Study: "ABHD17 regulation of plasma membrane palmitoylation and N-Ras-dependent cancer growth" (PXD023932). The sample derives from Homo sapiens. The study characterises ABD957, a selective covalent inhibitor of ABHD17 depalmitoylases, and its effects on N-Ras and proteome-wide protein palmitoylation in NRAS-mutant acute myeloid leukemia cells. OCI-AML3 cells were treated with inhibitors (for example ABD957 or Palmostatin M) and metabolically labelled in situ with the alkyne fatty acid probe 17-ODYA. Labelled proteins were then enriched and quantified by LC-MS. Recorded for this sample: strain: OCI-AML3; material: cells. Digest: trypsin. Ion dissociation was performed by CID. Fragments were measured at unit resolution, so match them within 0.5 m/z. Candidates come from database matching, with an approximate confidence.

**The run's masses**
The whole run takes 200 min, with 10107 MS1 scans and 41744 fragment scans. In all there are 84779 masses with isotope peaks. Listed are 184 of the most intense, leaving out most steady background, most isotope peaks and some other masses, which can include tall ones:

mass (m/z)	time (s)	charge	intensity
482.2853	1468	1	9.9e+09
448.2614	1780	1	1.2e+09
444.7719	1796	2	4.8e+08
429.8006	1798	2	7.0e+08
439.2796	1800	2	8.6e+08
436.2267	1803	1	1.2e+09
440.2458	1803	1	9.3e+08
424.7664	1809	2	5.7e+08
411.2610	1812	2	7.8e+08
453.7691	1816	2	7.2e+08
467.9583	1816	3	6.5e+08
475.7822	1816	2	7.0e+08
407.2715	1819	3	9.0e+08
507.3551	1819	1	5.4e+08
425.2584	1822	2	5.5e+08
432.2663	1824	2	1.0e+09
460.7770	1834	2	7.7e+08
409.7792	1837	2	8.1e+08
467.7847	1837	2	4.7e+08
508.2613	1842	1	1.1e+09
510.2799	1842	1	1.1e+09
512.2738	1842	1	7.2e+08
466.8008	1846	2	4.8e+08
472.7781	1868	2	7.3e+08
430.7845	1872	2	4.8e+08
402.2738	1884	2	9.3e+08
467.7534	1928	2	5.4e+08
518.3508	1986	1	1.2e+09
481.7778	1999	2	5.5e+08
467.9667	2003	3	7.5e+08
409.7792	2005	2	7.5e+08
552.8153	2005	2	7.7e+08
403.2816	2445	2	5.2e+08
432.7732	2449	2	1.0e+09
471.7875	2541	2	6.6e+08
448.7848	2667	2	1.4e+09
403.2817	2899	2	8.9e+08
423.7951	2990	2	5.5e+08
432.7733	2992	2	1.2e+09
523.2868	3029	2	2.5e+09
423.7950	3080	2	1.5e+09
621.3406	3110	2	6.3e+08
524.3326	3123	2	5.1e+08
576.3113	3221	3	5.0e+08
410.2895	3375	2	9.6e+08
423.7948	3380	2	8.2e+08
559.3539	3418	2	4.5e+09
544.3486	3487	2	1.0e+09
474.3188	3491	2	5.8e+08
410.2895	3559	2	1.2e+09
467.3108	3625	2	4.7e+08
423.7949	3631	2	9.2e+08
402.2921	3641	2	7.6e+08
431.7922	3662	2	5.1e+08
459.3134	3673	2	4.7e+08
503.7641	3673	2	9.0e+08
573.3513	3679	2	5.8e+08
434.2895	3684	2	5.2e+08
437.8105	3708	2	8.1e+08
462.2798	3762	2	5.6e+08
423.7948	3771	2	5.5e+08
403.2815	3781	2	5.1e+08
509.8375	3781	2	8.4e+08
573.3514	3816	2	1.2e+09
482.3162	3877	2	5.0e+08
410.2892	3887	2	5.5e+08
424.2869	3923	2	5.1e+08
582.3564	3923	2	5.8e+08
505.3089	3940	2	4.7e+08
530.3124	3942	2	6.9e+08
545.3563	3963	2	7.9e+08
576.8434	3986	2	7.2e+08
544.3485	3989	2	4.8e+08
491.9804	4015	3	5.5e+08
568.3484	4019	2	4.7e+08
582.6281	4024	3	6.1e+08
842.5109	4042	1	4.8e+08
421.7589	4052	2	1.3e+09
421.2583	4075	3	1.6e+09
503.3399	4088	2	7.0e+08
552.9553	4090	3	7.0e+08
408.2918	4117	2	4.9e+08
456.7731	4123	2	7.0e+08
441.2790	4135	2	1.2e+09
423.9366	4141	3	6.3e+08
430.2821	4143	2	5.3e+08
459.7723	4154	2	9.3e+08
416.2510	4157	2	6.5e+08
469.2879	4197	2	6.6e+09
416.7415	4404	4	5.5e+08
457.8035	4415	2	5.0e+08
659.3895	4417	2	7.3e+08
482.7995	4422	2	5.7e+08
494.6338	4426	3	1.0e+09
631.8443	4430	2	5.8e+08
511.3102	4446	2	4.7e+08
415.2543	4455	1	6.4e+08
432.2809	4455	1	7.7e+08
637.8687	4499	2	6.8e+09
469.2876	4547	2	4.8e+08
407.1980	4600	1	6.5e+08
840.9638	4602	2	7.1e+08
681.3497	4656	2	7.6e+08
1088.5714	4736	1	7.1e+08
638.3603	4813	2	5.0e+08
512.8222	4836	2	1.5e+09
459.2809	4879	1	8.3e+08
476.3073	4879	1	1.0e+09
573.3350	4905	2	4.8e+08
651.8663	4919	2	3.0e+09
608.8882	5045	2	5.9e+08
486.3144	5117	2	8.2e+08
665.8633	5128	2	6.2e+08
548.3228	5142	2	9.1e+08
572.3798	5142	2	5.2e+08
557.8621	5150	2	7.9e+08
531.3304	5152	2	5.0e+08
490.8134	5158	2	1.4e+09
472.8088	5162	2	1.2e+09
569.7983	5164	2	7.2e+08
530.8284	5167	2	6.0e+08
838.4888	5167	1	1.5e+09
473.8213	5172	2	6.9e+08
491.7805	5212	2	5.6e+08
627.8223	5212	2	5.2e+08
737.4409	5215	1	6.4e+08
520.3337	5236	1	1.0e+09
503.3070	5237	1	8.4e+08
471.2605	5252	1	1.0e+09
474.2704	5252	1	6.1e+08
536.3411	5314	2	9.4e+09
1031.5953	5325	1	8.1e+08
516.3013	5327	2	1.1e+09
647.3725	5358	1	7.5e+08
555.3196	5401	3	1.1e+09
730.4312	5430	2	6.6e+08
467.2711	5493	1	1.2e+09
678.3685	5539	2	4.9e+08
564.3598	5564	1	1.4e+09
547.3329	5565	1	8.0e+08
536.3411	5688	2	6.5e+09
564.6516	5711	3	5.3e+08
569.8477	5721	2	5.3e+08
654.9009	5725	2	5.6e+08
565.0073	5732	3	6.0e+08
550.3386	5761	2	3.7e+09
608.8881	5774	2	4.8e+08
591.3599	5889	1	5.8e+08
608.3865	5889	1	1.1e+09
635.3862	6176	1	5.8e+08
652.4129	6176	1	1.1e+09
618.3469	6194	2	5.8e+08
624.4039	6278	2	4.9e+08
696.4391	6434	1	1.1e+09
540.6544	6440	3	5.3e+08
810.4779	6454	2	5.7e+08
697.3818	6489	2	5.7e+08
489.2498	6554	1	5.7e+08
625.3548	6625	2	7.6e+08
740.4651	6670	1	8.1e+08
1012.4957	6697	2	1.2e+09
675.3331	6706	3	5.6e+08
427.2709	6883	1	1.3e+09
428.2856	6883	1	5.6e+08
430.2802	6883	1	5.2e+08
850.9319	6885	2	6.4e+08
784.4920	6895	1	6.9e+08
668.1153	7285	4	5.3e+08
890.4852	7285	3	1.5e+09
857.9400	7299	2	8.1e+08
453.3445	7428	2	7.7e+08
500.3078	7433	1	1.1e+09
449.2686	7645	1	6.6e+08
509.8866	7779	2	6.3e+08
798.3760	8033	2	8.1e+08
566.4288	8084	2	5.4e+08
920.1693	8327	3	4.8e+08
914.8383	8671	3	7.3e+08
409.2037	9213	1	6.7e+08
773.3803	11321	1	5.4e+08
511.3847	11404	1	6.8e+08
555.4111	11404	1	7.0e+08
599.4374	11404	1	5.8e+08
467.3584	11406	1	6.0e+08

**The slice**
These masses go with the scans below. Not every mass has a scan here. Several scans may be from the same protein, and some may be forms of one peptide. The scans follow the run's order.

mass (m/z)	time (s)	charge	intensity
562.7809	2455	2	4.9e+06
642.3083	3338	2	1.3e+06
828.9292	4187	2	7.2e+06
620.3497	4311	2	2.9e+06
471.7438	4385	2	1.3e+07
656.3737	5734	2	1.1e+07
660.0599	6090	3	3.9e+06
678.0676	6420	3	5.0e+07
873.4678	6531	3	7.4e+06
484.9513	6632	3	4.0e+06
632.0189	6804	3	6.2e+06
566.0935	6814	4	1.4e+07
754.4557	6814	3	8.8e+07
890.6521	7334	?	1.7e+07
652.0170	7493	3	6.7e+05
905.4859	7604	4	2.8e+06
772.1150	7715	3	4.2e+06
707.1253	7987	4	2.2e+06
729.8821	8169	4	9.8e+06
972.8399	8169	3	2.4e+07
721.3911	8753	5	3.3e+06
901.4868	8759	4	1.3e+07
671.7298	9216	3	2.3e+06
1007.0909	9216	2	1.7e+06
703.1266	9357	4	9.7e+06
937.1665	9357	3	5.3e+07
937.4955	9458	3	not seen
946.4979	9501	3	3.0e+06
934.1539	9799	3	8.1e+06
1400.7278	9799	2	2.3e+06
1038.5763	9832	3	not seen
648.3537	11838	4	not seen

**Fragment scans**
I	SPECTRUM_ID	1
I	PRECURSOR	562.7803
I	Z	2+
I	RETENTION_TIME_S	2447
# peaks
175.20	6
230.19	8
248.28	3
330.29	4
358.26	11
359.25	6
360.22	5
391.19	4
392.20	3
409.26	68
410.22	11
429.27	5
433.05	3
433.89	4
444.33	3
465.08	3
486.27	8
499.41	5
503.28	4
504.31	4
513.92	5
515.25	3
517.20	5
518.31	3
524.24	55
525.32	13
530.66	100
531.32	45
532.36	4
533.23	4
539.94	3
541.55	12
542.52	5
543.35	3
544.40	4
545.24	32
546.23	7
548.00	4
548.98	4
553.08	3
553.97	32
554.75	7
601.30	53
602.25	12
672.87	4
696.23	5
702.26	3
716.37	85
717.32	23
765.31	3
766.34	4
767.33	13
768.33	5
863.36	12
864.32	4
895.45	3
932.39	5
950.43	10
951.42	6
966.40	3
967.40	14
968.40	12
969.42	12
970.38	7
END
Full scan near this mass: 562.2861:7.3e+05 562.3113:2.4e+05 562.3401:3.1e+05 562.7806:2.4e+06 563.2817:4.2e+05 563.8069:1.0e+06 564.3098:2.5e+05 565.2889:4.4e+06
Candidates, best first:
#1 (tmt)-QAGDDFSR | 0.99
Fragment ions: 716.37 [b5], 409.26 [y3], 524.24 [y4], 601.30 [b4], 553.97 [p-H2O²⁺], 717.32 [b5+i], 767.33 [y7], 525.32 [y4+i], 602.25 [b4+i], 863.36 [b6], 410.22 [y3+i], 358.26 [b1], 950.43 [b7], 486.27 [b3], 951.42 [b7+i], 175.20 [y1], 696.23 [y6], 429.27 [b2], 932.39 [b7-H2O], 768.33 [y7+i], 864.32 [b6+i], 330.29 [a1], 391.19 [y3-H2O]

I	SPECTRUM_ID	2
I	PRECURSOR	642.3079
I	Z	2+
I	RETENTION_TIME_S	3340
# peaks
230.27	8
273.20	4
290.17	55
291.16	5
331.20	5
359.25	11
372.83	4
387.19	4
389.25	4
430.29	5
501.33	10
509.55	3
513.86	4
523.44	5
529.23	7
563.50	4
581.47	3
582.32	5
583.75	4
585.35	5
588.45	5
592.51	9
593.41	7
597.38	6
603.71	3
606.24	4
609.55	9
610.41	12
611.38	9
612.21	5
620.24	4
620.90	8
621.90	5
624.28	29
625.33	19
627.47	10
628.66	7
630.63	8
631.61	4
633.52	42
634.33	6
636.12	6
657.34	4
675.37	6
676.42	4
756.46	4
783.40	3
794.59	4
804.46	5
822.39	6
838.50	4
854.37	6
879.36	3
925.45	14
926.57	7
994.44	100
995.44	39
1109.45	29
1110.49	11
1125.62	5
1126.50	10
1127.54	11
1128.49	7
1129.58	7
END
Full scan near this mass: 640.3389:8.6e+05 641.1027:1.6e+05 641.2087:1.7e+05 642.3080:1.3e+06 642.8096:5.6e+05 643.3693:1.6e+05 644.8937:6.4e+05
Candidates, best first:
#1 (tmt)-EAASSFGDDR | 0.99
Fragment ions: 994.44 [b8], 290.17 [y2], 633.52 [p-H2O²⁺], 995.44 [b8+i], 1109.45 [b9], 925.45 [y9], 1110.49 [b9+i], 359.25 [b1], 501.33 [b3], 926.57 [y9+i], 822.39 [b6], 854.37 [y8], 675.37 [b5], 804.46 [b6-H2O], 331.20 [a1], 588.45 [b4], 430.29 [b2], 657.34 [b5-H2O], 387.19 [y3-H2O], 273.20 [y2-NH3], 783.40 [y7]

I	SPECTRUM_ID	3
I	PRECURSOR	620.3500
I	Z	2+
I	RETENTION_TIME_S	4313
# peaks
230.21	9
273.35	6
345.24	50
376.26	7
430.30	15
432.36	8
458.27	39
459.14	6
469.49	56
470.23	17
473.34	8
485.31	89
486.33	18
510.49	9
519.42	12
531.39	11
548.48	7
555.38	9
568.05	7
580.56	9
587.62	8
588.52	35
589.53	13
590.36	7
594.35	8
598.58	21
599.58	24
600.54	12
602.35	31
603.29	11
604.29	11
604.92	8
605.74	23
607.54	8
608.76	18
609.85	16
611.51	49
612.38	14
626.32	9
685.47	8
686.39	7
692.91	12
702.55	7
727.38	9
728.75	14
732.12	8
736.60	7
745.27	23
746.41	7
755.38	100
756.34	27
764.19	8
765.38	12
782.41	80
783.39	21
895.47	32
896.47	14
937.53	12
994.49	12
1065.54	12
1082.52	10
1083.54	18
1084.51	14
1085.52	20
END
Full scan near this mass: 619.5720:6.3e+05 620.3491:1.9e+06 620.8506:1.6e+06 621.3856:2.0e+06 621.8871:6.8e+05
Candidates, best first:
#1 (tmt)-DLPAEPAAAR | 0.99
Fragment ions: 755.38 [b5], 485.31 [y5], 782.41 [y8], 345.24 [b1], 611.51 [p-H2O²⁺], 458.27 [b2], 895.47 [y9], 756.34 [b5+i], 783.39 [y8+i], 486.33 [y5+i], 430.30 [a2], 896.47 [y9+i], 1065.54 [b9], 994.49 [b8], 765.38 [y8-NH3], 727.38 [a5], 626.32 [b4], 555.38 [b3], 685.47 [y7], 459.14 [b2+i]

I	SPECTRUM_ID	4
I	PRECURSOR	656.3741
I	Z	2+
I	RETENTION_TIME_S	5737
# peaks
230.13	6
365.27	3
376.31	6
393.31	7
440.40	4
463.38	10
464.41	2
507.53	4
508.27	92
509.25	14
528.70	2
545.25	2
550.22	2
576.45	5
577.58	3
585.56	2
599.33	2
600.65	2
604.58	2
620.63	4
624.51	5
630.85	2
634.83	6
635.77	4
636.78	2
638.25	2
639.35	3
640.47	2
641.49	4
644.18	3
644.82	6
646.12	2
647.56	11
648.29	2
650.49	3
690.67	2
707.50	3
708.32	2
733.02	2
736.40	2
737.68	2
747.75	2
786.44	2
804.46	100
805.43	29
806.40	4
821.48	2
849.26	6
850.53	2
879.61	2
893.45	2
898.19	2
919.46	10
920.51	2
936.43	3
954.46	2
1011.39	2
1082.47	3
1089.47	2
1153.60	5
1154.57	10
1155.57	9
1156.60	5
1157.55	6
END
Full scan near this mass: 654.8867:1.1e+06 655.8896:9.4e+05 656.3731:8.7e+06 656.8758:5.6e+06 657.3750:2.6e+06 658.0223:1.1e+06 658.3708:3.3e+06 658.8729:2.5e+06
Candidates, best first:
#1 (tmt)-YDPMISK(tmt) | 0.99
Fragment ions: 804.46 [y5], 508.27 [b2], 805.43 [y5+i], 509.25 [b2+i], 647.56 [p-H2O²⁺], 919.46 [y6], 463.38 [y2], 393.31 [b1], 376.31 [y1], 849.26 [b5], 576.45 [y3], 936.43 [b6], 365.27 [a1], 707.50 [y4], 736.40 [b4], 821.48 [a5], 464.41 [y2+i], 920.51 [y6+i]

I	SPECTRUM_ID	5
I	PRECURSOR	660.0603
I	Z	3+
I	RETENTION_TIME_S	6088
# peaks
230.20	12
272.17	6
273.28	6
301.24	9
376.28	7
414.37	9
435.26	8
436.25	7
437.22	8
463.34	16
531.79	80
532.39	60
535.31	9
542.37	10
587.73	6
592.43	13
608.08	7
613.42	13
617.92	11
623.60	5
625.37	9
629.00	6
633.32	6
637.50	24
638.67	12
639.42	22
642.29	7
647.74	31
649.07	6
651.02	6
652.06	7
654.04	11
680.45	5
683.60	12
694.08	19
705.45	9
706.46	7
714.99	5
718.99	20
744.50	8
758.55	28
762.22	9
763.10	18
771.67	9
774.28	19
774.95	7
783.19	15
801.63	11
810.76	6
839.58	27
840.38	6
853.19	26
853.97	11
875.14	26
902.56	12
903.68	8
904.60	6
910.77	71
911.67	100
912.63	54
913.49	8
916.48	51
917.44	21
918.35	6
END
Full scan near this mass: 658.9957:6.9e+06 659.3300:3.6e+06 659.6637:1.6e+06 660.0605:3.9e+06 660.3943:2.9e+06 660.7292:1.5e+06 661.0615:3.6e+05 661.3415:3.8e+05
Candidates, best first:
#1 (tmt)-AIQAMGDK(tmt)IESK(tmt) | 0.99
Fragment ions: 531.79 [y5²⁺], 916.48 [b7], 758.55 [b10²⁺], 839.58 [y11²⁺], 637.50 [b8²⁺], 917.44 [b7+i], 718.99 [y9²⁺], 694.08 [b9²⁺], 463.34 [y2], 783.19 [y10²⁺], 592.43 [y3], 613.42 [b4], 683.60 [y8²⁺], 617.92 [y7²⁺], 542.37 [b3], 414.37 [b2], 705.45 [y4], 301.24 [b1], 744.50 [b5], 376.28 [y1], 273.28 [a1]

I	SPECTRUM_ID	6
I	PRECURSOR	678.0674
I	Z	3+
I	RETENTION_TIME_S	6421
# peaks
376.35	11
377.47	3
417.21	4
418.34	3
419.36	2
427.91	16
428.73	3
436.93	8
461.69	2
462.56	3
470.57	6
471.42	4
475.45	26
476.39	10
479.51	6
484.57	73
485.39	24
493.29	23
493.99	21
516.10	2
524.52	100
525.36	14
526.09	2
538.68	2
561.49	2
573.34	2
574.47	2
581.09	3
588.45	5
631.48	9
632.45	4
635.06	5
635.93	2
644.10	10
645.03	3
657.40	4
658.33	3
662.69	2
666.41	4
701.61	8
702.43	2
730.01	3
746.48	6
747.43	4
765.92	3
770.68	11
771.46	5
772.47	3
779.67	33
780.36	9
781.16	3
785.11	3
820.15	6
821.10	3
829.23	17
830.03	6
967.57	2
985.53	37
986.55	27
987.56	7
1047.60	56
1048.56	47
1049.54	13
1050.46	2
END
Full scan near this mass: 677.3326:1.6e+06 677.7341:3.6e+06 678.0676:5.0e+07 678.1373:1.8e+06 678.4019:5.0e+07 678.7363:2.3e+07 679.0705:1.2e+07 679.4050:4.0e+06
Candidates, best first:
#1 K(tmt)AEVNTIPGFDGVVK(tmt) | 0.90
#2 (tmt)-KAEVNTIPGFDGVVK(tmt) | 0.05
Fragment ions (top candidate): 524.52 [y8²⁺], 484.57 [b7-H2O²⁺], 1047.60 [y8], 1048.56 [y8+i], 985.53 [b7], 779.67 [b13²⁺], 986.55 [b7+i], 475.45 [y2], 493.29 [b7²⁺], 829.23 [b14²⁺ or y14-H2O²⁺], 427.91 [b6-H2O²⁺], 770.68 [b13-H2O²⁺], 376.35 [y1], 476.39 [y2+i], 644.10 [b10²⁺], 631.48 [y4], 701.61 [b11²⁺], 746.48 [y5], 657.40 [b4], 632.45 [y4+i], 747.43 [y5+i], 377.47 [y1+i], 581.09 [y9²⁺], 574.47 [y3]

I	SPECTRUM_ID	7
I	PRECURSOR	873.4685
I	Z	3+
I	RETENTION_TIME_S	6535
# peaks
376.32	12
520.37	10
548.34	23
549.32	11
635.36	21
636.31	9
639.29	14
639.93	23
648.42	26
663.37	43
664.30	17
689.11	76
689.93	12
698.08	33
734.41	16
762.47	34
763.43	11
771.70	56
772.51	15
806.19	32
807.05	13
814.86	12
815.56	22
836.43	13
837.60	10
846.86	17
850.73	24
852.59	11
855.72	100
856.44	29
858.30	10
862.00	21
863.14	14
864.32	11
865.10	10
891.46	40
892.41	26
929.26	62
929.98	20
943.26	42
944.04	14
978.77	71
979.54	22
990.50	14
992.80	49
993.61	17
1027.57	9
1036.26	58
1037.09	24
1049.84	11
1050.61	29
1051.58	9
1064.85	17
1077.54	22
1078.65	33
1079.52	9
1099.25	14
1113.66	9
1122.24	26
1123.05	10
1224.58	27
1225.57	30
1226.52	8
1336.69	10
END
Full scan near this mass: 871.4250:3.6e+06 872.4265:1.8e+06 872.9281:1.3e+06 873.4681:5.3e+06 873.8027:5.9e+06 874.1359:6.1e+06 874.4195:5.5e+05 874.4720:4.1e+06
Candidates, best first:
#1 (tmt)-VHTVVASNNGSVFSVEVDGS(fo)K(tmt) | 0.85
Fragment ions: 855.72 [b15-H2O²⁺], 689.11 [b12-H2O²⁺], 978.77 [b17²⁺], 929.26 [b16²⁺], 1036.26 [b18²⁺], 771.70 [b13²⁺], 663.37 [y4], 891.46 [y6], 762.47 [y5], 698.08 [b12²⁺], 806.19 [b14-H2O²⁺], 1224.58 [y9], 648.42 [b4-H2O or b11²⁺], 892.41 [y6+i], 1122.24 [b20²⁺], 548.34 [y3], 1077.54 [y8], 664.30 [y4+i], 1064.85 [b19²⁺], 734.41 [y12²⁺], 990.50 [y7], 836.43 [b6], 376.32 [y1], 814.86 [b14²⁺], 763.43 [y5+i]

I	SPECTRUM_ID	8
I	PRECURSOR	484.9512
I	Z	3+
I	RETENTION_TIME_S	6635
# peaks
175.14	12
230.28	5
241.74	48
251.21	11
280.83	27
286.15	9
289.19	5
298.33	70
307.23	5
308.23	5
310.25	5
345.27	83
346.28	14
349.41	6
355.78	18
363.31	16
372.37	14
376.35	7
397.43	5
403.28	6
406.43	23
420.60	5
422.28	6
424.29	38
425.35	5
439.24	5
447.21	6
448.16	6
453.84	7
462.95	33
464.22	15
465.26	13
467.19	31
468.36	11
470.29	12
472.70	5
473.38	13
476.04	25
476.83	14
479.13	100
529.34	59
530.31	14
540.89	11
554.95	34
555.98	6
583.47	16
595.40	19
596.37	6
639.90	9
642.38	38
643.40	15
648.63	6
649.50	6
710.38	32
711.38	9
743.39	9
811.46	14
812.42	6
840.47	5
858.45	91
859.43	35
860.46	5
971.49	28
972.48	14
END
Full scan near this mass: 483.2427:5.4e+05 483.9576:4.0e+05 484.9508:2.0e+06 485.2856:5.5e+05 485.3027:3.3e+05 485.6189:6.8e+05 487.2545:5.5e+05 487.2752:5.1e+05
Candidates, best first:
#1 (tmt)-LGELTDLHGLR | 0.99
Fragment ions: 479.13 [p-H2O³⁺], 858.45 [b6], 345.27 [y3], 298.33 [y5²⁺], 529.34 [b3], 241.74 [y4²⁺], 642.38 [b4], 859.43 [b6+i], 554.95 [b8²⁺], 462.95 [y8²⁺], 710.38 [y6], 971.49 [b7], 406.43 [y7²⁺], 595.40 [y5], 355.78 [y6²⁺], 363.31 [b5-H2O²⁺], 583.47 [b9²⁺], 464.22 [y4-H2O], 643.40 [b4+i], 811.46 [y7], 972.48 [b7+i], 530.31 [b3+i], 372.37 [b5²⁺ or a2], 175.14 [y1], 711.38 [y6+i], 743.39 [b5], 639.90 [b10²⁺], 453.84 [y8-H2O²⁺], 596.37 [y5+i], 812.42 [y7+i], 840.47 [b6-H2O]

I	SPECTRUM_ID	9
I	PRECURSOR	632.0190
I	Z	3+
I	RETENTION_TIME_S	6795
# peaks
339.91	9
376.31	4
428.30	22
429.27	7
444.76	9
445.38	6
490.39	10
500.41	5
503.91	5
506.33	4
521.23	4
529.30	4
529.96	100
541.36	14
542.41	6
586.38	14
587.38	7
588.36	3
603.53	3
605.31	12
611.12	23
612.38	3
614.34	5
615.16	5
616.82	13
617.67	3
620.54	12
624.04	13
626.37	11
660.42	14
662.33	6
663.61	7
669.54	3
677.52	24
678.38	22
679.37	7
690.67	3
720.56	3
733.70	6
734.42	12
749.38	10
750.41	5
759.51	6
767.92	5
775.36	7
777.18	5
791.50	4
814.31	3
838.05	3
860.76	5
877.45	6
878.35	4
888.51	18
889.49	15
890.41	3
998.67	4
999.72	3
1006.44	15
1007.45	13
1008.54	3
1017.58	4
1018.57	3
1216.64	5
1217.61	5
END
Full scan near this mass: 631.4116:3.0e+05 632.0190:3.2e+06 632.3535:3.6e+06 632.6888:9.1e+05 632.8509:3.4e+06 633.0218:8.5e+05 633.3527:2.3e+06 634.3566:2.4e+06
Candidates, best first:
#1 (tmt)-LS(fo)QYQEPLHLPGVR | 0.85
Fragment ions: 677.52 [b9²⁺], 428.30 [y4], 678.38 [y6], 888.51 [y8], 1006.44 [b6], 660.42 [y6-H2O], 541.36 [y5], 586.38 [b3], 626.37 [p-H2O³⁺], 749.38 [b4], 339.91 [y6²⁺ or y9³⁺], 444.76 [y8²⁺], 429.27 [y4+i], 587.38 [b3+i], 679.37 [y6+i], 877.45 [b5], 542.41 [y5+i], 750.41 [b4+i], 1216.64 [b8], 878.35 [b5+i], 791.50 [y7], 1017.58 [y9], 1018.57 [y9+i]

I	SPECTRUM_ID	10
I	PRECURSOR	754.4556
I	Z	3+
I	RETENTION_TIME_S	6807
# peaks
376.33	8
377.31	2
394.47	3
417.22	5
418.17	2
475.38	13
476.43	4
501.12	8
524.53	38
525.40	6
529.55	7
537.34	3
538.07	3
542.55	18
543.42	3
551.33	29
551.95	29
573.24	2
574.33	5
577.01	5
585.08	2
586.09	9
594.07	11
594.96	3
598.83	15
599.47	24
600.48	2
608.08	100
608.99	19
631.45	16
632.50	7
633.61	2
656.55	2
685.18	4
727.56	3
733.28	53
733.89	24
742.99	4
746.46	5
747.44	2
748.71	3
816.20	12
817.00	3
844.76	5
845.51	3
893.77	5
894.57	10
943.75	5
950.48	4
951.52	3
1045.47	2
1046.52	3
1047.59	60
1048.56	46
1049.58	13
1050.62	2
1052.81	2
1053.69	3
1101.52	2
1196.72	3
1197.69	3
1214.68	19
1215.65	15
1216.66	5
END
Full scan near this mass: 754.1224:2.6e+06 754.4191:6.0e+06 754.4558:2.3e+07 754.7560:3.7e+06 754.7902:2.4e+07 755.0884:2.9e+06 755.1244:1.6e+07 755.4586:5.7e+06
Compared with scan 6, the neutral mass is about 229.16 Da heavier. Shared peaks include scan 6's y1, y2, y3, y4, y5, y8 and y8²⁺. Moved by the same mass, divided by the ion's charge: scan 6's b7 to 1214.68, b7²⁺ to 608.08, b11²⁺ to 816.20.
Candidates, best first:
#1 (tmt)-K(tmt)AEVNTIPGFDGVVK(tmt) | 0.99
Fragment ions: 608.08 [b7²⁺], 1047.59 [y8], 1048.56 [y8+i], 524.53 [y8²⁺], 551.33 [b6²⁺], 1214.68 [b7], 631.45 [y4], 1215.65 [b7+i], 598.83 [b7-H2O²⁺], 475.38 [y2], 816.20 [b11²⁺], 376.33 [y1], 632.50 [y4+i], 746.46 [y5], 574.33 [y3], 943.75 [b14²⁺], 685.18 [b9²⁺], 476.43 [y2+i], 950.48 [y7], 1197.69 [b7-NH3], 1196.72 [b7-H2O], 951.52 [y7+i], 747.44 [y5+i], 656.55 [b8²⁺], 377.31 [y1+i]

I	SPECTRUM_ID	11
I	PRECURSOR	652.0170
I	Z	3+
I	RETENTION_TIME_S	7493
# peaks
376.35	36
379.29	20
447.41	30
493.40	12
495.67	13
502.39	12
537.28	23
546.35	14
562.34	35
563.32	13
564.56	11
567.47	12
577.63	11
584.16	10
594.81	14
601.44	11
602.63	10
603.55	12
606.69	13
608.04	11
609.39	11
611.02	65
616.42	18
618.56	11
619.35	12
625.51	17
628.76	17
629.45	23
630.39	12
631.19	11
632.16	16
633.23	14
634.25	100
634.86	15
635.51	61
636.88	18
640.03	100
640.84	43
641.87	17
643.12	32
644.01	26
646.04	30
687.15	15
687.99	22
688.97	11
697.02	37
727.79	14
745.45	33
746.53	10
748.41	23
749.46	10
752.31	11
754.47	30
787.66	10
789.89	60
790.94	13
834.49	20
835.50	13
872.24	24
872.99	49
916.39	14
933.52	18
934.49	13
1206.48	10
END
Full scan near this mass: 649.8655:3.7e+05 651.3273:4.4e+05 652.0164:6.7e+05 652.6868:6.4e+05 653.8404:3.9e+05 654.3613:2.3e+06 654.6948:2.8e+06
Candidates, best first:
#1 (tmt)-LQFSEVGTDWDAK(tmt) | 0.99
Fragment ions: 789.89 [b12²⁺], 697.02 [b10²⁺], 376.35 [y1], 562.34 [y3], 745.45 [b11-H2O²⁺], 447.41 [y2], 646.04 [p-H2O³⁺], 754.47 [b11²⁺], 537.28 [b8-H2O²⁺], 748.41 [y4], 687.99 [b10-H2O²⁺], 834.49 [b5], 933.52 [b6], 625.51 [y9²⁺], 594.81 [b9-H2O²⁺], 546.35 [b8²⁺], 934.49 [b6+i], 835.50 [b5+i], 563.32 [y3+i], 749.46 [y4+i]

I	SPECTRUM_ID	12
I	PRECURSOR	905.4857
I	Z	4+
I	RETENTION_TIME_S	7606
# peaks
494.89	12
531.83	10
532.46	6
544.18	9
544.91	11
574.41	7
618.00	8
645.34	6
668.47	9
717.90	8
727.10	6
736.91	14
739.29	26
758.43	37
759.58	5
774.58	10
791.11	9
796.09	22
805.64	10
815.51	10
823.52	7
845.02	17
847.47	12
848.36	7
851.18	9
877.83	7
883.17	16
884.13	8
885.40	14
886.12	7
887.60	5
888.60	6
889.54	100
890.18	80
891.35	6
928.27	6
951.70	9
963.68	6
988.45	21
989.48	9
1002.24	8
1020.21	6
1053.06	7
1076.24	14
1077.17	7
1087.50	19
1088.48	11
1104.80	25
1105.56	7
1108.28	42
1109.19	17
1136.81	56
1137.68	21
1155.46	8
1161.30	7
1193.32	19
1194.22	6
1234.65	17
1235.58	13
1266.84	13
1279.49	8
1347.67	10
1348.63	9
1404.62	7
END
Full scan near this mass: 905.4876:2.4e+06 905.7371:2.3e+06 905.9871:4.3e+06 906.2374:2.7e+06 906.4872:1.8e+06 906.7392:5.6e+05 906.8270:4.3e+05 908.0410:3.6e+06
Candidates, best first:
#1 (tmt)-C(cam)LAAEDVVFIGPDTHAIQAM(ox)GDK(tmt)IESK(tmt) | 0.99
Fragment ions: 889.54 [b6], 1136.81 [y17²⁺], 1108.28 [y16²⁺], 758.43 [y17³⁺], 739.29 [y16³⁺], 988.45 [b7], 1087.50 [b8], 1193.32 [y18²⁺ or b20²⁺], 845.02 [y19³⁺], 1234.65 [y7], 883.17 [y12²⁺], 1235.58 [y7+i], 1266.84 [y19²⁺], 847.47 [y11²⁺], 494.89 [b7²⁺], 1088.48 [b8+i], 1347.67 [b10], 531.83 [y5²⁺], 1348.63 [b10+i], 791.11 [y10²⁺], 989.48 [b7+i], 668.47 [y14³⁺], 951.70 [y13²⁺], 618.00 [y7²⁺ or b9²⁺], 1002.24 [y14²⁺], 1404.62 [b11], 727.10 [y9²⁺], 963.68 [b16²⁺], 645.34 [b4], 1020.21 [b17²⁺]

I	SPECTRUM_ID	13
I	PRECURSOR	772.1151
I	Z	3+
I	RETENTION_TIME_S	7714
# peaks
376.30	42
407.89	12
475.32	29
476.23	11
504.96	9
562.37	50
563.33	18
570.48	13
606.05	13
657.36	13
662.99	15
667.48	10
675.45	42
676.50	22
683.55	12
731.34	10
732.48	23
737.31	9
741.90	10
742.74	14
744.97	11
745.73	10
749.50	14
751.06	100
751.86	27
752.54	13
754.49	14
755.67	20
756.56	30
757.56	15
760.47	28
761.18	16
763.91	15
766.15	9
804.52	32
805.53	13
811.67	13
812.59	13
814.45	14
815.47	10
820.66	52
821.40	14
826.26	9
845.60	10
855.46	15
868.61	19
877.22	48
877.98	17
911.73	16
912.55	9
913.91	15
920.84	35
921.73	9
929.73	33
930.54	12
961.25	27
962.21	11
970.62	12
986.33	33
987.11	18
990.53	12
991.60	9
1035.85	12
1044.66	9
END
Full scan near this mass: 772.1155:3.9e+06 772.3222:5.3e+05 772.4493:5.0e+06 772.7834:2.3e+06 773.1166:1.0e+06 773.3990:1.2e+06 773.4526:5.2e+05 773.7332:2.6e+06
Candidates, best first:
#1 M(ox)PVIK(tmt)PDIANWELSVK(tmt) | 0.99
Fragment ions: 751.06 [y11²⁺], 820.66 [b12²⁺], 562.37 [y3], 877.22 [b13²⁺], 376.30 [y1], 675.45 [y4], 920.84 [b14²⁺], 986.33 [y13²⁺], 929.73 [y12²⁺], 804.52 [y5], 475.32 [y2], 676.50 [y4+i], 563.33 [y3+i], 662.99 [b10²⁺], 814.45 [b5], 606.05 [b9²⁺], 570.48 [b8²⁺], 805.53 [y5+i], 407.89 [b5²⁺], 1035.85 [y14²⁺], 990.53 [y6], 476.23 [y2+i], 991.60 [y6+i]

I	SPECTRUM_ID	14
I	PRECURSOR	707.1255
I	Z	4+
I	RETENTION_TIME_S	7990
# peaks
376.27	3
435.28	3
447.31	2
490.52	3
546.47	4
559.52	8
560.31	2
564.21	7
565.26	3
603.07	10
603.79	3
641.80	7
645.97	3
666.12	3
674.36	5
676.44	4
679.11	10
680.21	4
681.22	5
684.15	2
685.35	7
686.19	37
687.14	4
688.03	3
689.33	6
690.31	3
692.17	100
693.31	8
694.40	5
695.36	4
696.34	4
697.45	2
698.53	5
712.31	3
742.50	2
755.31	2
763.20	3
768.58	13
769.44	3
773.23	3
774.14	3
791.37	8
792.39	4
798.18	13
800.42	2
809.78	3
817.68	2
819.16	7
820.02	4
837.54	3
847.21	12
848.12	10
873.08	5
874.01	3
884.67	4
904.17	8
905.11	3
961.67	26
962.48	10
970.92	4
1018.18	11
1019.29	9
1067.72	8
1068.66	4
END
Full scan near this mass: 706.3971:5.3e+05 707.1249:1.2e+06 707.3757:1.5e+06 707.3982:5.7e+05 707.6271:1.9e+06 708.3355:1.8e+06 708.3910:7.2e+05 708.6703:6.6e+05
Candidates, best first:
#1 (tmt)-LQVEHPVTEC(cam)ITGLDLVQEM(ox)IR | 0.90
Fragment ions: 692.17 [y5], 961.67 [b15²⁺], 768.58 [b11²⁺], 847.21 [b13²⁺ or y14²⁺], 1018.18 [b16²⁺], 693.31 [y5+i], 791.37 [y6], 564.21 [y4], 792.39 [y6+i], 565.26 [y4+i]

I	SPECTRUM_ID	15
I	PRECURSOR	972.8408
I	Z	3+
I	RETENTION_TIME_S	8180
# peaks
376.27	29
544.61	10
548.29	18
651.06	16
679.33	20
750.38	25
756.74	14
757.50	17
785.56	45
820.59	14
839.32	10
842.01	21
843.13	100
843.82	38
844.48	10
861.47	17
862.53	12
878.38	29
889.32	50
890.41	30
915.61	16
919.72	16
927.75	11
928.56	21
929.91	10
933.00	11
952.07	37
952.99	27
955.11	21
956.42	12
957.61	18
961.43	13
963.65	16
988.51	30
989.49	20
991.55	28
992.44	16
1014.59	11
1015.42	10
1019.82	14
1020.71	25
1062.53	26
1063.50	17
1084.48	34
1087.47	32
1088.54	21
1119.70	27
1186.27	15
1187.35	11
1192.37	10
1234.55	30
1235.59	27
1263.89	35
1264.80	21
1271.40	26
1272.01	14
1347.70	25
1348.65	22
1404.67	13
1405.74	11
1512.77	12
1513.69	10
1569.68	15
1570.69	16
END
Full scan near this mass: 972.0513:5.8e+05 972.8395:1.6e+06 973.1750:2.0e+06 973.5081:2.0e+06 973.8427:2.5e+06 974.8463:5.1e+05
Against scan 12, the neutral mass is about 702.41 Da lighter. The peaks in common include that scan's b6, b7, b8, b10, b11 and b16²⁺. Moved by the same mass, divided by the ion's charge: that scan's y14²⁺ to 651.06 (y10²⁺ here), y16²⁺ to 756.74 (y12²⁺ here), y17²⁺ to 785.56 (y13²⁺ here), y19²⁺ to 915.61 (y15²⁺ here).
Candidates, best first:
#1 (tmt)-C(cam)LAAEDVVFIGPDTHAIQAMGDK(tmt) | 0.99
Fragment ions: 843.13 [y22³⁺], 889.32 [b6], 785.56 [y13²⁺], 1263.89 [y22²⁺], 1084.48 [b18²⁺], 1087.47 [b8], 1234.55 [b9], 890.41 [b6+i], 988.51 [b7], 376.27 [y1], 878.38 [y6], 991.55 [y7], 1235.59 [b9+i], 1119.70 [b19²⁺], 1062.53 [y8], 1271.40 [b22²⁺], 750.38 [y5], 1347.70 [b10], 1348.65 [b10+i], 1088.54 [b8+i], 842.01 [y14²⁺], 989.49 [b7+i], 679.33 [y4], 548.29 [y3], 861.47 [y6-NH3 or a6], 1063.50 [y8+i], 1570.69 [y13+i], 963.65 [b16²⁺], 915.61 [y15²⁺], 992.44 [y7+i], 651.06 [y10²⁺], 1569.68 [y13], 756.74 [y12²⁺], 1404.67 [b11], 1512.77 [y12], 1405.74 [b11+i], 1014.59 [y17²⁺], 1513.69 [y12+i]

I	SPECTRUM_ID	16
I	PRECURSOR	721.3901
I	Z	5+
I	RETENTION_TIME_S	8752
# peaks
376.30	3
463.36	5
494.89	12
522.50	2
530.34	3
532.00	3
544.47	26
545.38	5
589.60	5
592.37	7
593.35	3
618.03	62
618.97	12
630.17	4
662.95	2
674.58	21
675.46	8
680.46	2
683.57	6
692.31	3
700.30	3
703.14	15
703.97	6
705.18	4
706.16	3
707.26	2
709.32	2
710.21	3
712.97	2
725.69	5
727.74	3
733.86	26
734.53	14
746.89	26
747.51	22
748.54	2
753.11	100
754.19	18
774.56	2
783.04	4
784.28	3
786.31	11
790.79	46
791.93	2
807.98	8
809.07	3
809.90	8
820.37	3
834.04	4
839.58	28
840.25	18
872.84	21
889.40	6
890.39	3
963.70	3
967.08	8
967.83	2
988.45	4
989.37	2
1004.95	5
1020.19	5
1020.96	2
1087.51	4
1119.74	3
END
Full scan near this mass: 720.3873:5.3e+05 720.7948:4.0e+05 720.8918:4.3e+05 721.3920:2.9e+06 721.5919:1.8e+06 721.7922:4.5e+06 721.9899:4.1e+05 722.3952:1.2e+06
Compared with scan 12, the neutral mass is about 16.00 Da lighter. The peaks in common include that scan's b6, b7, b7²⁺, b8 and b17²⁺. Moved by the same mass, divided by the ion's charge: that scan's y16³⁺ to 733.86, y17³⁺ to 753.11.
Candidates, best first:
#1 (tmt)-C(cam)LAAEDVVFIGPDTHAIQAMGDK(tmt)IESK(tmt) | 0.99
Fragment ions: 753.11 [y17³⁺], 618.03 [y7²⁺ or b9²⁺], 790.79 [y18³⁺], 839.58 [y11²⁺ or y19³⁺], 544.47 [b8²⁺], 733.86 [y16³⁺], 674.58 [b10²⁺ or y8-H2O²⁺], 872.84 [y20³⁺], 703.14 [b11²⁺], 494.89 [b7²⁺], 967.08 [b23³⁺], 592.37 [y3], 889.40 [b6], 463.36 [y2], 1020.19 [b17²⁺], 988.45 [b7], 1087.51 [b8], 376.30 [y1], 593.35 [y3+i], 890.39 [b6+i], 989.37 [b7+i]

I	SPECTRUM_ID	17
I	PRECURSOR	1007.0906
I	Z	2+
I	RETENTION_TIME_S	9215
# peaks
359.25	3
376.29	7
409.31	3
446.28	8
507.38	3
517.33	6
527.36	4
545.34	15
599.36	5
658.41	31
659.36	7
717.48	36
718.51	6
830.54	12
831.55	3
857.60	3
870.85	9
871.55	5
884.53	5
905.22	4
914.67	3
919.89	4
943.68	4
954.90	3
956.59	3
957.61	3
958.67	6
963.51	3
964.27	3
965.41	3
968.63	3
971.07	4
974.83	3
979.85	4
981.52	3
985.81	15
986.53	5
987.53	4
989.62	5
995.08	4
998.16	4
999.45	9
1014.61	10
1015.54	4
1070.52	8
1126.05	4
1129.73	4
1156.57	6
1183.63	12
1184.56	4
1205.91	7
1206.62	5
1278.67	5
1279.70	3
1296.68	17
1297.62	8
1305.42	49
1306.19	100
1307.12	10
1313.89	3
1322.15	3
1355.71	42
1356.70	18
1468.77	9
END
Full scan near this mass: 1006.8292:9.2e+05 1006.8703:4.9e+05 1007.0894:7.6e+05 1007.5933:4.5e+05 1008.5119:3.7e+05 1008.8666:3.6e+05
Candidates, best first:
#1 (tmt)-ESVLPEDAILPLMK(tmt) | 0.99
Fragment ions: 1355.71 [y10], 717.48 [y4], 658.41 [b4], 1356.70 [y10+i], 1296.68 [b10], 545.34 [b3], 1183.63 [b9], 830.54 [y5], 1014.61 [y7], 1468.77 [y11], 999.45 [b7], 446.28 [b2], 1297.62 [b10+i], 1070.52 [b8], 376.29 [y1], 659.36 [b4+i], 517.33 [a3], 718.51 [y4+i], 884.53 [b6], 1278.67 [b10-H2O], 943.68 [y6], 998.16 [p-H2O²⁺], 1129.73 [y8], 1015.54 [y7+i], 527.36 [b3-H2O], 1184.56 [b9+i], 831.55 [y5+i], 1279.70 [b10-H2O+i], 507.38 [y2], 981.52 [b7-H2O]

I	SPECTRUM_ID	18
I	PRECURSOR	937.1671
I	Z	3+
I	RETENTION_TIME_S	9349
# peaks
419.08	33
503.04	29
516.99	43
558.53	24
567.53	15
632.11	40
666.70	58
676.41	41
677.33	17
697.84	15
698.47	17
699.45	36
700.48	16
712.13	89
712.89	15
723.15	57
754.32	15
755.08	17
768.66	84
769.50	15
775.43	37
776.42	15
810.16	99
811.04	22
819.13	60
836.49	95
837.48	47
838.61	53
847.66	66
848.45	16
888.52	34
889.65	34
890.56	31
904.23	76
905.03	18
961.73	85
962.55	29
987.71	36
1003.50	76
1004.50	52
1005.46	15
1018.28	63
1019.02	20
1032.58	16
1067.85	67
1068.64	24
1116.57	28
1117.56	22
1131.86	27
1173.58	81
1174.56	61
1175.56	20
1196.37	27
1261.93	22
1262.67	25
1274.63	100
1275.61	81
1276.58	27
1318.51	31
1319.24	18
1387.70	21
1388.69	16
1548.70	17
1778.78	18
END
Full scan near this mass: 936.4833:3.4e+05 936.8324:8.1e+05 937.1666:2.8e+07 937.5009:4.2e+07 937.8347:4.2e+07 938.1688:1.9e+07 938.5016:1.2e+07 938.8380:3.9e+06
Relative to scan 14, this peptide measures about 15.99 Da lighter. The peaks in common include that scan's b11²⁺, b15²⁺ and b16²⁺. Moved by the same mass: scan 14's y5 to 676.41, y6 to 775.43.
Candidates, best first:
#1 (tmt)-LQVEHPVTEC(cam)ITGLDLVQEMIR | 0.99
Fragment ions: 1274.63 [y11], 836.49 [b5], 712.13 [b10²⁺], 961.73 [b15²⁺], 768.66 [b11²⁺], 1173.58 [y10], 1275.61 [y11+i], 904.23 [b14²⁺], 1003.50 [y8], 1067.85 [b17²⁺], 847.66 [b13²⁺], 1018.28 [b16²⁺], 1174.56 [y10+i], 819.13 [b12²⁺], 838.61 [b13-H2O²⁺ or y14²⁺], 1004.50 [y8+i], 837.48 [b5+i], 516.99 [b7²⁺], 676.41 [y5], 632.11 [b9²⁺], 775.43 [y6], 699.45 [b4], 987.71 [y17²⁺], 888.52 [y7], 889.65 [y15²⁺], 419.08 [b5²⁺ or y3], 1318.51 [b21²⁺], 1116.57 [y9], 1196.37 [b19²⁺], 1131.86 [b18²⁺], 1262.67 [b9], 1261.93 [b20²⁺], 1117.56 [y9+i], 1387.70 [y12], 677.33 [y5+i], 1032.58 [b7], 700.48 [b4+i], 1388.69 [y12+i], 567.53 [b8²⁺], 776.42 [y6+i]

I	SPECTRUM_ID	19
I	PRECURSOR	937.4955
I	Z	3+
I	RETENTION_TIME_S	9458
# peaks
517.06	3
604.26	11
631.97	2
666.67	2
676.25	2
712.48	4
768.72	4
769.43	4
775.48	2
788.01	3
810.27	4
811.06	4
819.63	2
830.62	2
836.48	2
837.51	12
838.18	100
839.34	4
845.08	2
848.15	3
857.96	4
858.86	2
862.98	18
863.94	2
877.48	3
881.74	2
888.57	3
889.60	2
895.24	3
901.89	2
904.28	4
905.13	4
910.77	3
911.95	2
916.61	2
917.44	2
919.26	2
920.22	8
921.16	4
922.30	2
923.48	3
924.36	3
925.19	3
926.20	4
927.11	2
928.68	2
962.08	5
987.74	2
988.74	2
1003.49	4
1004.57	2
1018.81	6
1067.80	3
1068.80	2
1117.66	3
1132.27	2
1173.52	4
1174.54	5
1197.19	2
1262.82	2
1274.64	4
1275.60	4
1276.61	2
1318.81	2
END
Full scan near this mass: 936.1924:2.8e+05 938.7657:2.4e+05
Against scan 18, this peptide measures about 0.99 Da heavier. Recurring here: that scan's y5, y6, y7, y8, y10 and y11.
Candidates, best first:
#1 (tmt)-LQ(deam)VEHPVTEC(cam)ITGLDLVQEMIR | 0.85
Fragment ions: 837.51 [b5], 1173.52 [y10], 1274.64 [y11], 1003.49 [y8], 888.57 [y7], 775.48 [y6], 1004.57 [y8+i], 676.25 [y5], 889.60 [y7+i]

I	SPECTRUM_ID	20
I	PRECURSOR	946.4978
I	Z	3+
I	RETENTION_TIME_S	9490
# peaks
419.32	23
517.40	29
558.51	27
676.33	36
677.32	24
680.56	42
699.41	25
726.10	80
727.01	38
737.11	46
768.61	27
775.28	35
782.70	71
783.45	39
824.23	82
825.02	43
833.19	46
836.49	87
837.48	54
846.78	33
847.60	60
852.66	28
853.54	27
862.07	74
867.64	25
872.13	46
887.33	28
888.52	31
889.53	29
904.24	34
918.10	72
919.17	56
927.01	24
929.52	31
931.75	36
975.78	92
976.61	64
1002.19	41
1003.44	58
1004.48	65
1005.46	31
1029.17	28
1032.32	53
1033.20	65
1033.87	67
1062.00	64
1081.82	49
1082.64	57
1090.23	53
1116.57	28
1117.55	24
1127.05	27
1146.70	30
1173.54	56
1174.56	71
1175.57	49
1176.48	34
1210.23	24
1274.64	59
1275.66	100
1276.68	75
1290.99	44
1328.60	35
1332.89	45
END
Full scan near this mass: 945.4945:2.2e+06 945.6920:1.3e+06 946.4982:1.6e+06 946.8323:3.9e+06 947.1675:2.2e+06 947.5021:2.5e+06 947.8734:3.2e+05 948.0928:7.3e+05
Relative to scan 18, the neutral mass is about 27.99 Da heavier. Recurring here: that scan's b5, y5, y6, y7, y8, y9, y10 and y11. Shifted by that mass, divided by the ion's charge: that scan's b12²⁺ to 833.19, b14²⁺ to 918.10, b17²⁺ to 1081.82, b19²⁺ to 1210.23, b20²⁺ to 1275.66.
Candidates, best first:
#1 (tmt)-LQVEHPVT(fo)EC(cam)ITGLDLVQEMIR | 0.60
Fragment ions: 1275.66 [b20²⁺], 836.49 [b5], 918.10 [b14²⁺], 1274.64 [y11], 1003.44 [y8], 1173.54 [y10], 837.48 [b5+i], 1081.82 [b17²⁺], 833.19 [b12²⁺], 676.33 [y5], 775.28 [y6], 888.52 [y7], 1116.57 [y9], 699.41 [b4], 1117.55 [y9+i], 1210.23 [b19²⁺], 419.32 [y3]

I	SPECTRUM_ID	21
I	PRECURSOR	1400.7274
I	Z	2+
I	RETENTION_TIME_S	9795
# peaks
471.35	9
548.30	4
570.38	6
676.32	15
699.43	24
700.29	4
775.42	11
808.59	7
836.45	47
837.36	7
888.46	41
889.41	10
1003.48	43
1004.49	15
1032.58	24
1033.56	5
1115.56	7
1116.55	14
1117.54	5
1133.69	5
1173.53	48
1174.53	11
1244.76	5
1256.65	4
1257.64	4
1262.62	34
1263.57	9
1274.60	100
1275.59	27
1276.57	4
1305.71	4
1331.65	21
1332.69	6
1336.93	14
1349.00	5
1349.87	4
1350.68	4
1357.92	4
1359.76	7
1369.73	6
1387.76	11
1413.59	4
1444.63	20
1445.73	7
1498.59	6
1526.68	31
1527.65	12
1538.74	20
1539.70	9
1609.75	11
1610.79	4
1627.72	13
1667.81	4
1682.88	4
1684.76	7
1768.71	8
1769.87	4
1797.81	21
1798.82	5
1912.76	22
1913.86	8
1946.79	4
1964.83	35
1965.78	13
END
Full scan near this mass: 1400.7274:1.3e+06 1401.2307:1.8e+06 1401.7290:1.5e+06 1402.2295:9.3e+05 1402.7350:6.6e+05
Compared with scan 18, this peptide measures about 9.04 Da lighter. Recurring here: that scan's b9, y5, y6, y7, y8, y10, y11 and y12.
Candidates, best first:
#1 (tmt)-LQVEHPVTEC(triox)ITGLDLVQEMIR | 0.90
Fragment ions: 1274.60 [y11], 1173.53 [y10], 836.45 [b5], 1003.48 [y8], 888.46 [y7], 1964.83 [y17], 1262.62 [b9], 1526.68 [b11], 1275.59 [y11+i], 1032.58 [b7], 699.43 [b4], 1912.76 [b15], 1797.81 [b14], 1538.74 [y13], 676.32 [y5], 1004.49 [y8+i], 1116.55 [y9 or b8-NH3], 1965.78 [y17+i], 1627.72 [b12], 1527.65 [b11+i], 1609.75 [b12-H2O], 1174.53 [y10+i], 1387.76 [y12], 775.42 [y6], 889.41 [y7+i], 471.35 [b2], 1263.57 [b9+i], 1539.70 [y13+i], 1913.86 [b15+i], 1768.71 [y15], 1115.56 [b8-H2O], 837.36 [b5+i], 1684.76 [b13], 570.38 [b3], 1369.73 [y12-H2O], 1033.56 [b7+i], 1133.69 [b8], 1244.76 [b9-H2O], 1798.82 [b14+i], 1257.64 [y11-NH3], 700.29 [b4+i], 548.30 [y4], 1256.65 [y11-H2O], 1946.79 [y17-H2O], 1413.59 [b10]

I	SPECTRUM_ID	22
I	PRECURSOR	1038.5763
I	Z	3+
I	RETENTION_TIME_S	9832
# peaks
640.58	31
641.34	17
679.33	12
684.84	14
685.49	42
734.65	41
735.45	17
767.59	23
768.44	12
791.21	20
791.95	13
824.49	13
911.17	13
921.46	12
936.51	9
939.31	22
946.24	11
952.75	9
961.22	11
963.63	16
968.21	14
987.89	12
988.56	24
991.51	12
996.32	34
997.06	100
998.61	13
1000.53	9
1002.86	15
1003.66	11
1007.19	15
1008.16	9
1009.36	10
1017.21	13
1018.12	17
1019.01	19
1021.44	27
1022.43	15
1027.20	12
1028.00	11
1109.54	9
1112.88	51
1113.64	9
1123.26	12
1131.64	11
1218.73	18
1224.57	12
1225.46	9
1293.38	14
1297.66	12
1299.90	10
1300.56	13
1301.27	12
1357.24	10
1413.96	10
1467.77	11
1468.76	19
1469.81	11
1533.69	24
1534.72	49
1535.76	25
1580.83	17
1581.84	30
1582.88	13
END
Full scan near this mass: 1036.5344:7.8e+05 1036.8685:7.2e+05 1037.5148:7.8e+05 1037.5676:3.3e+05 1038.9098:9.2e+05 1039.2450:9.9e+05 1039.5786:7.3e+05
Candidates, best first:
#1 (tmt)-QILGQLDGGSVAVLPVIDSTNQYLLDR | 0.90
Fragment ions: 734.65 [b13²⁺], 1533.69 [y13], 767.59 [y13²⁺], 791.21 [b14²⁺], 1580.83 [b14], 921.46 [y7], 1224.57 [y10], 1297.66 [b11], 679.33 [y5], 1467.77 [b13], 1299.90 [b23²⁺], 1109.54 [y9], 1225.46 [y10+i]

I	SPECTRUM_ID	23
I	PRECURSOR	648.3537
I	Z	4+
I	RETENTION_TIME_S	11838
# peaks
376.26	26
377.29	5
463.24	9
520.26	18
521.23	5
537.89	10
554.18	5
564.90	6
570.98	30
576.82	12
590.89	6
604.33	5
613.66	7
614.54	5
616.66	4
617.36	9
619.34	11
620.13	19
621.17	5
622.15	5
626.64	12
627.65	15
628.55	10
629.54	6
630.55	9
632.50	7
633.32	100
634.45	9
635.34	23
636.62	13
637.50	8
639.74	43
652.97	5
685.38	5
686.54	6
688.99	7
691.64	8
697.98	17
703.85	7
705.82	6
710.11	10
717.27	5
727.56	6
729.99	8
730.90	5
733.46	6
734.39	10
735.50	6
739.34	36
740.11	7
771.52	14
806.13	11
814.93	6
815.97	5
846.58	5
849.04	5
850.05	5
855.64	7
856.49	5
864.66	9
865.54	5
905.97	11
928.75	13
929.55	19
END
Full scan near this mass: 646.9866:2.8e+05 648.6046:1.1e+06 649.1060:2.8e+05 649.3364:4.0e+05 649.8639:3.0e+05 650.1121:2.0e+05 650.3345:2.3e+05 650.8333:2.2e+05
Relative to scan 7, the neutral mass is about 28.00 Da lighter. The peaks in common include scan 7's b12²⁺, b13²⁺, b14²⁺ and y1. Shifted by that mass: that scan's y3 to 520.26, y4 to 635.34, y5 to 734.39.
Candidates, best first:
#1 (tmt)-VHTVVASNNGSVFSVEVDGSK(tmt) | 0.99
Fragment ions: 376.26 [y1], 635.34 [y4], 520.26 [y3], 697.98 [b12²⁺], 771.52 [b13²⁺], 806.13 [b14-H2O²⁺], 734.39 [y5], 864.66 [b15²⁺], 617.36 [y4-H2O], 463.24 [y2], 814.93 [b14²⁺], 735.50 [y5+i], 521.23 [y3+i], 377.29 [y1+i]

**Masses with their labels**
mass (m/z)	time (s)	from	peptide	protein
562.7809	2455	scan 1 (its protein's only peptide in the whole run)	(tmt)-QAGDDFSR	BCL2 (rests on one peptide)
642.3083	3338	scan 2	(tmt)-EAASSFGDDR	PCCA
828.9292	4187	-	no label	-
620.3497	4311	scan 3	(tmt)-DLPAEPAAAR	XYLT1
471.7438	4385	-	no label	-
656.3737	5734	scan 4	(tmt)-YDPMISK(tmt)	PCCA
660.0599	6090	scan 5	(tmt)-AIQAMGDK(tmt)IESK(tmt)	PCCA
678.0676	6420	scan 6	K(tmt)AEVNTIPGFDGVVK(tmt) (site uncertain)	PCCA
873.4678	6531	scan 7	(tmt)-VHTVVASNNGSVFSVEVDGS(fo)K(tmt)	PCCA
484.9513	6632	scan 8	(tmt)-LGELTDLHGLR	UNC13D
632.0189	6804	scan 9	(tmt)-LS(fo)QYQEPLHLPGVR	PCCA
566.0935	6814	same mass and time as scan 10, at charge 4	(tmt)-K(tmt)AEVNTIPGFDGVVK(tmt)	PCCA
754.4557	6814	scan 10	(tmt)-K(tmt)AEVNTIPGFDGVVK(tmt)	PCCA
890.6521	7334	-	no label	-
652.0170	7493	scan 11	(tmt)-LQFSEVGTDWDAK(tmt)	XYLT1
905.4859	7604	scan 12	(tmt)-C(cam)LAAEDVVFIGPDTHAIQAM(ox)GDK(tmt)IESK(tmt)	PCCA
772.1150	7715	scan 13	M(ox)PVIK(tmt)PDIANWELSVK(tmt)	PCCA
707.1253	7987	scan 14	(tmt)-LQVEHPVTEC(cam)ITGLDLVQEM(ox)IR	PCCA
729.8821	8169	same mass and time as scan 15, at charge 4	(tmt)-C(cam)LAAEDVVFIGPDTHAIQAMGDK(tmt)	PCCA
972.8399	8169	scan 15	(tmt)-C(cam)LAAEDVVFIGPDTHAIQAMGDK(tmt)	PCCA
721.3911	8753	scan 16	(tmt)-C(cam)LAAEDVVFIGPDTHAIQAMGDK(tmt)IESK(tmt)	PCCA
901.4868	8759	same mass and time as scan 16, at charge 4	(tmt)-C(cam)LAAEDVVFIGPDTHAIQAMGDK(tmt)IESK(tmt)	PCCA
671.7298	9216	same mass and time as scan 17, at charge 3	(tmt)-ESVLPEDAILPLMK(tmt)	UNC13D
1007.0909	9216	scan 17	(tmt)-ESVLPEDAILPLMK(tmt)	UNC13D
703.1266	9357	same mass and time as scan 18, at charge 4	(tmt)-LQVEHPVTEC(cam)ITGLDLVQEMIR	PCCA
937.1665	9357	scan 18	(tmt)-LQVEHPVTEC(cam)ITGLDLVQEMIR	PCCA
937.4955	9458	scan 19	(tmt)-LQ(deam)VEHPVTEC(cam)ITGLDLVQEMIR	PCCA
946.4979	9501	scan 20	(tmt)-LQVEHPVT(fo)EC(cam)ITGLDLVQEMIR (uncertain)	PCCA, if the peptide is right
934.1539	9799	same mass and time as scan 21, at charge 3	(tmt)-LQVEHPVTEC(triox)ITGLDLVQEMIR	PCCA
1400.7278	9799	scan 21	(tmt)-LQVEHPVTEC(triox)ITGLDLVQEMIR	PCCA
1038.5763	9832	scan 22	(tmt)-QILGQLDGGSVAVLPVIDSTNQYLLDR	birA of Escherichia coli, a contaminant
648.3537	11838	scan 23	(tmt)-VHTVVASNNGSVFSVEVDGSK(tmt)	PCCA

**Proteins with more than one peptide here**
- Scans 2, 4, 5, 6, 7, 9, 10, 12, 13, 14, 15, 16, 18, 19, 21 and 23: 10 peptides of Propionyl-CoA carboxylase alpha chain, mitochondrial (PCCA, P05165). These scans cover residues 155-181, 186-200, 248-257, 354-375, 417-430, 445-451, 549-564 and 569-589 of its 728 residues. Scan 20 may belong here too.
- Scans 3 and 11: 2 peptides of Xylosyltransferase 1 (XYLT1, Q86Y38). These scans cover residues 69-78 and 737-749 of its 959 residues.
- Scans 8 and 17: 2 peptides of Protein unc-13 homolog D (UNC13D, Q70J99). These scans cover residues 217-227 and 783-796 of its 1090 residues.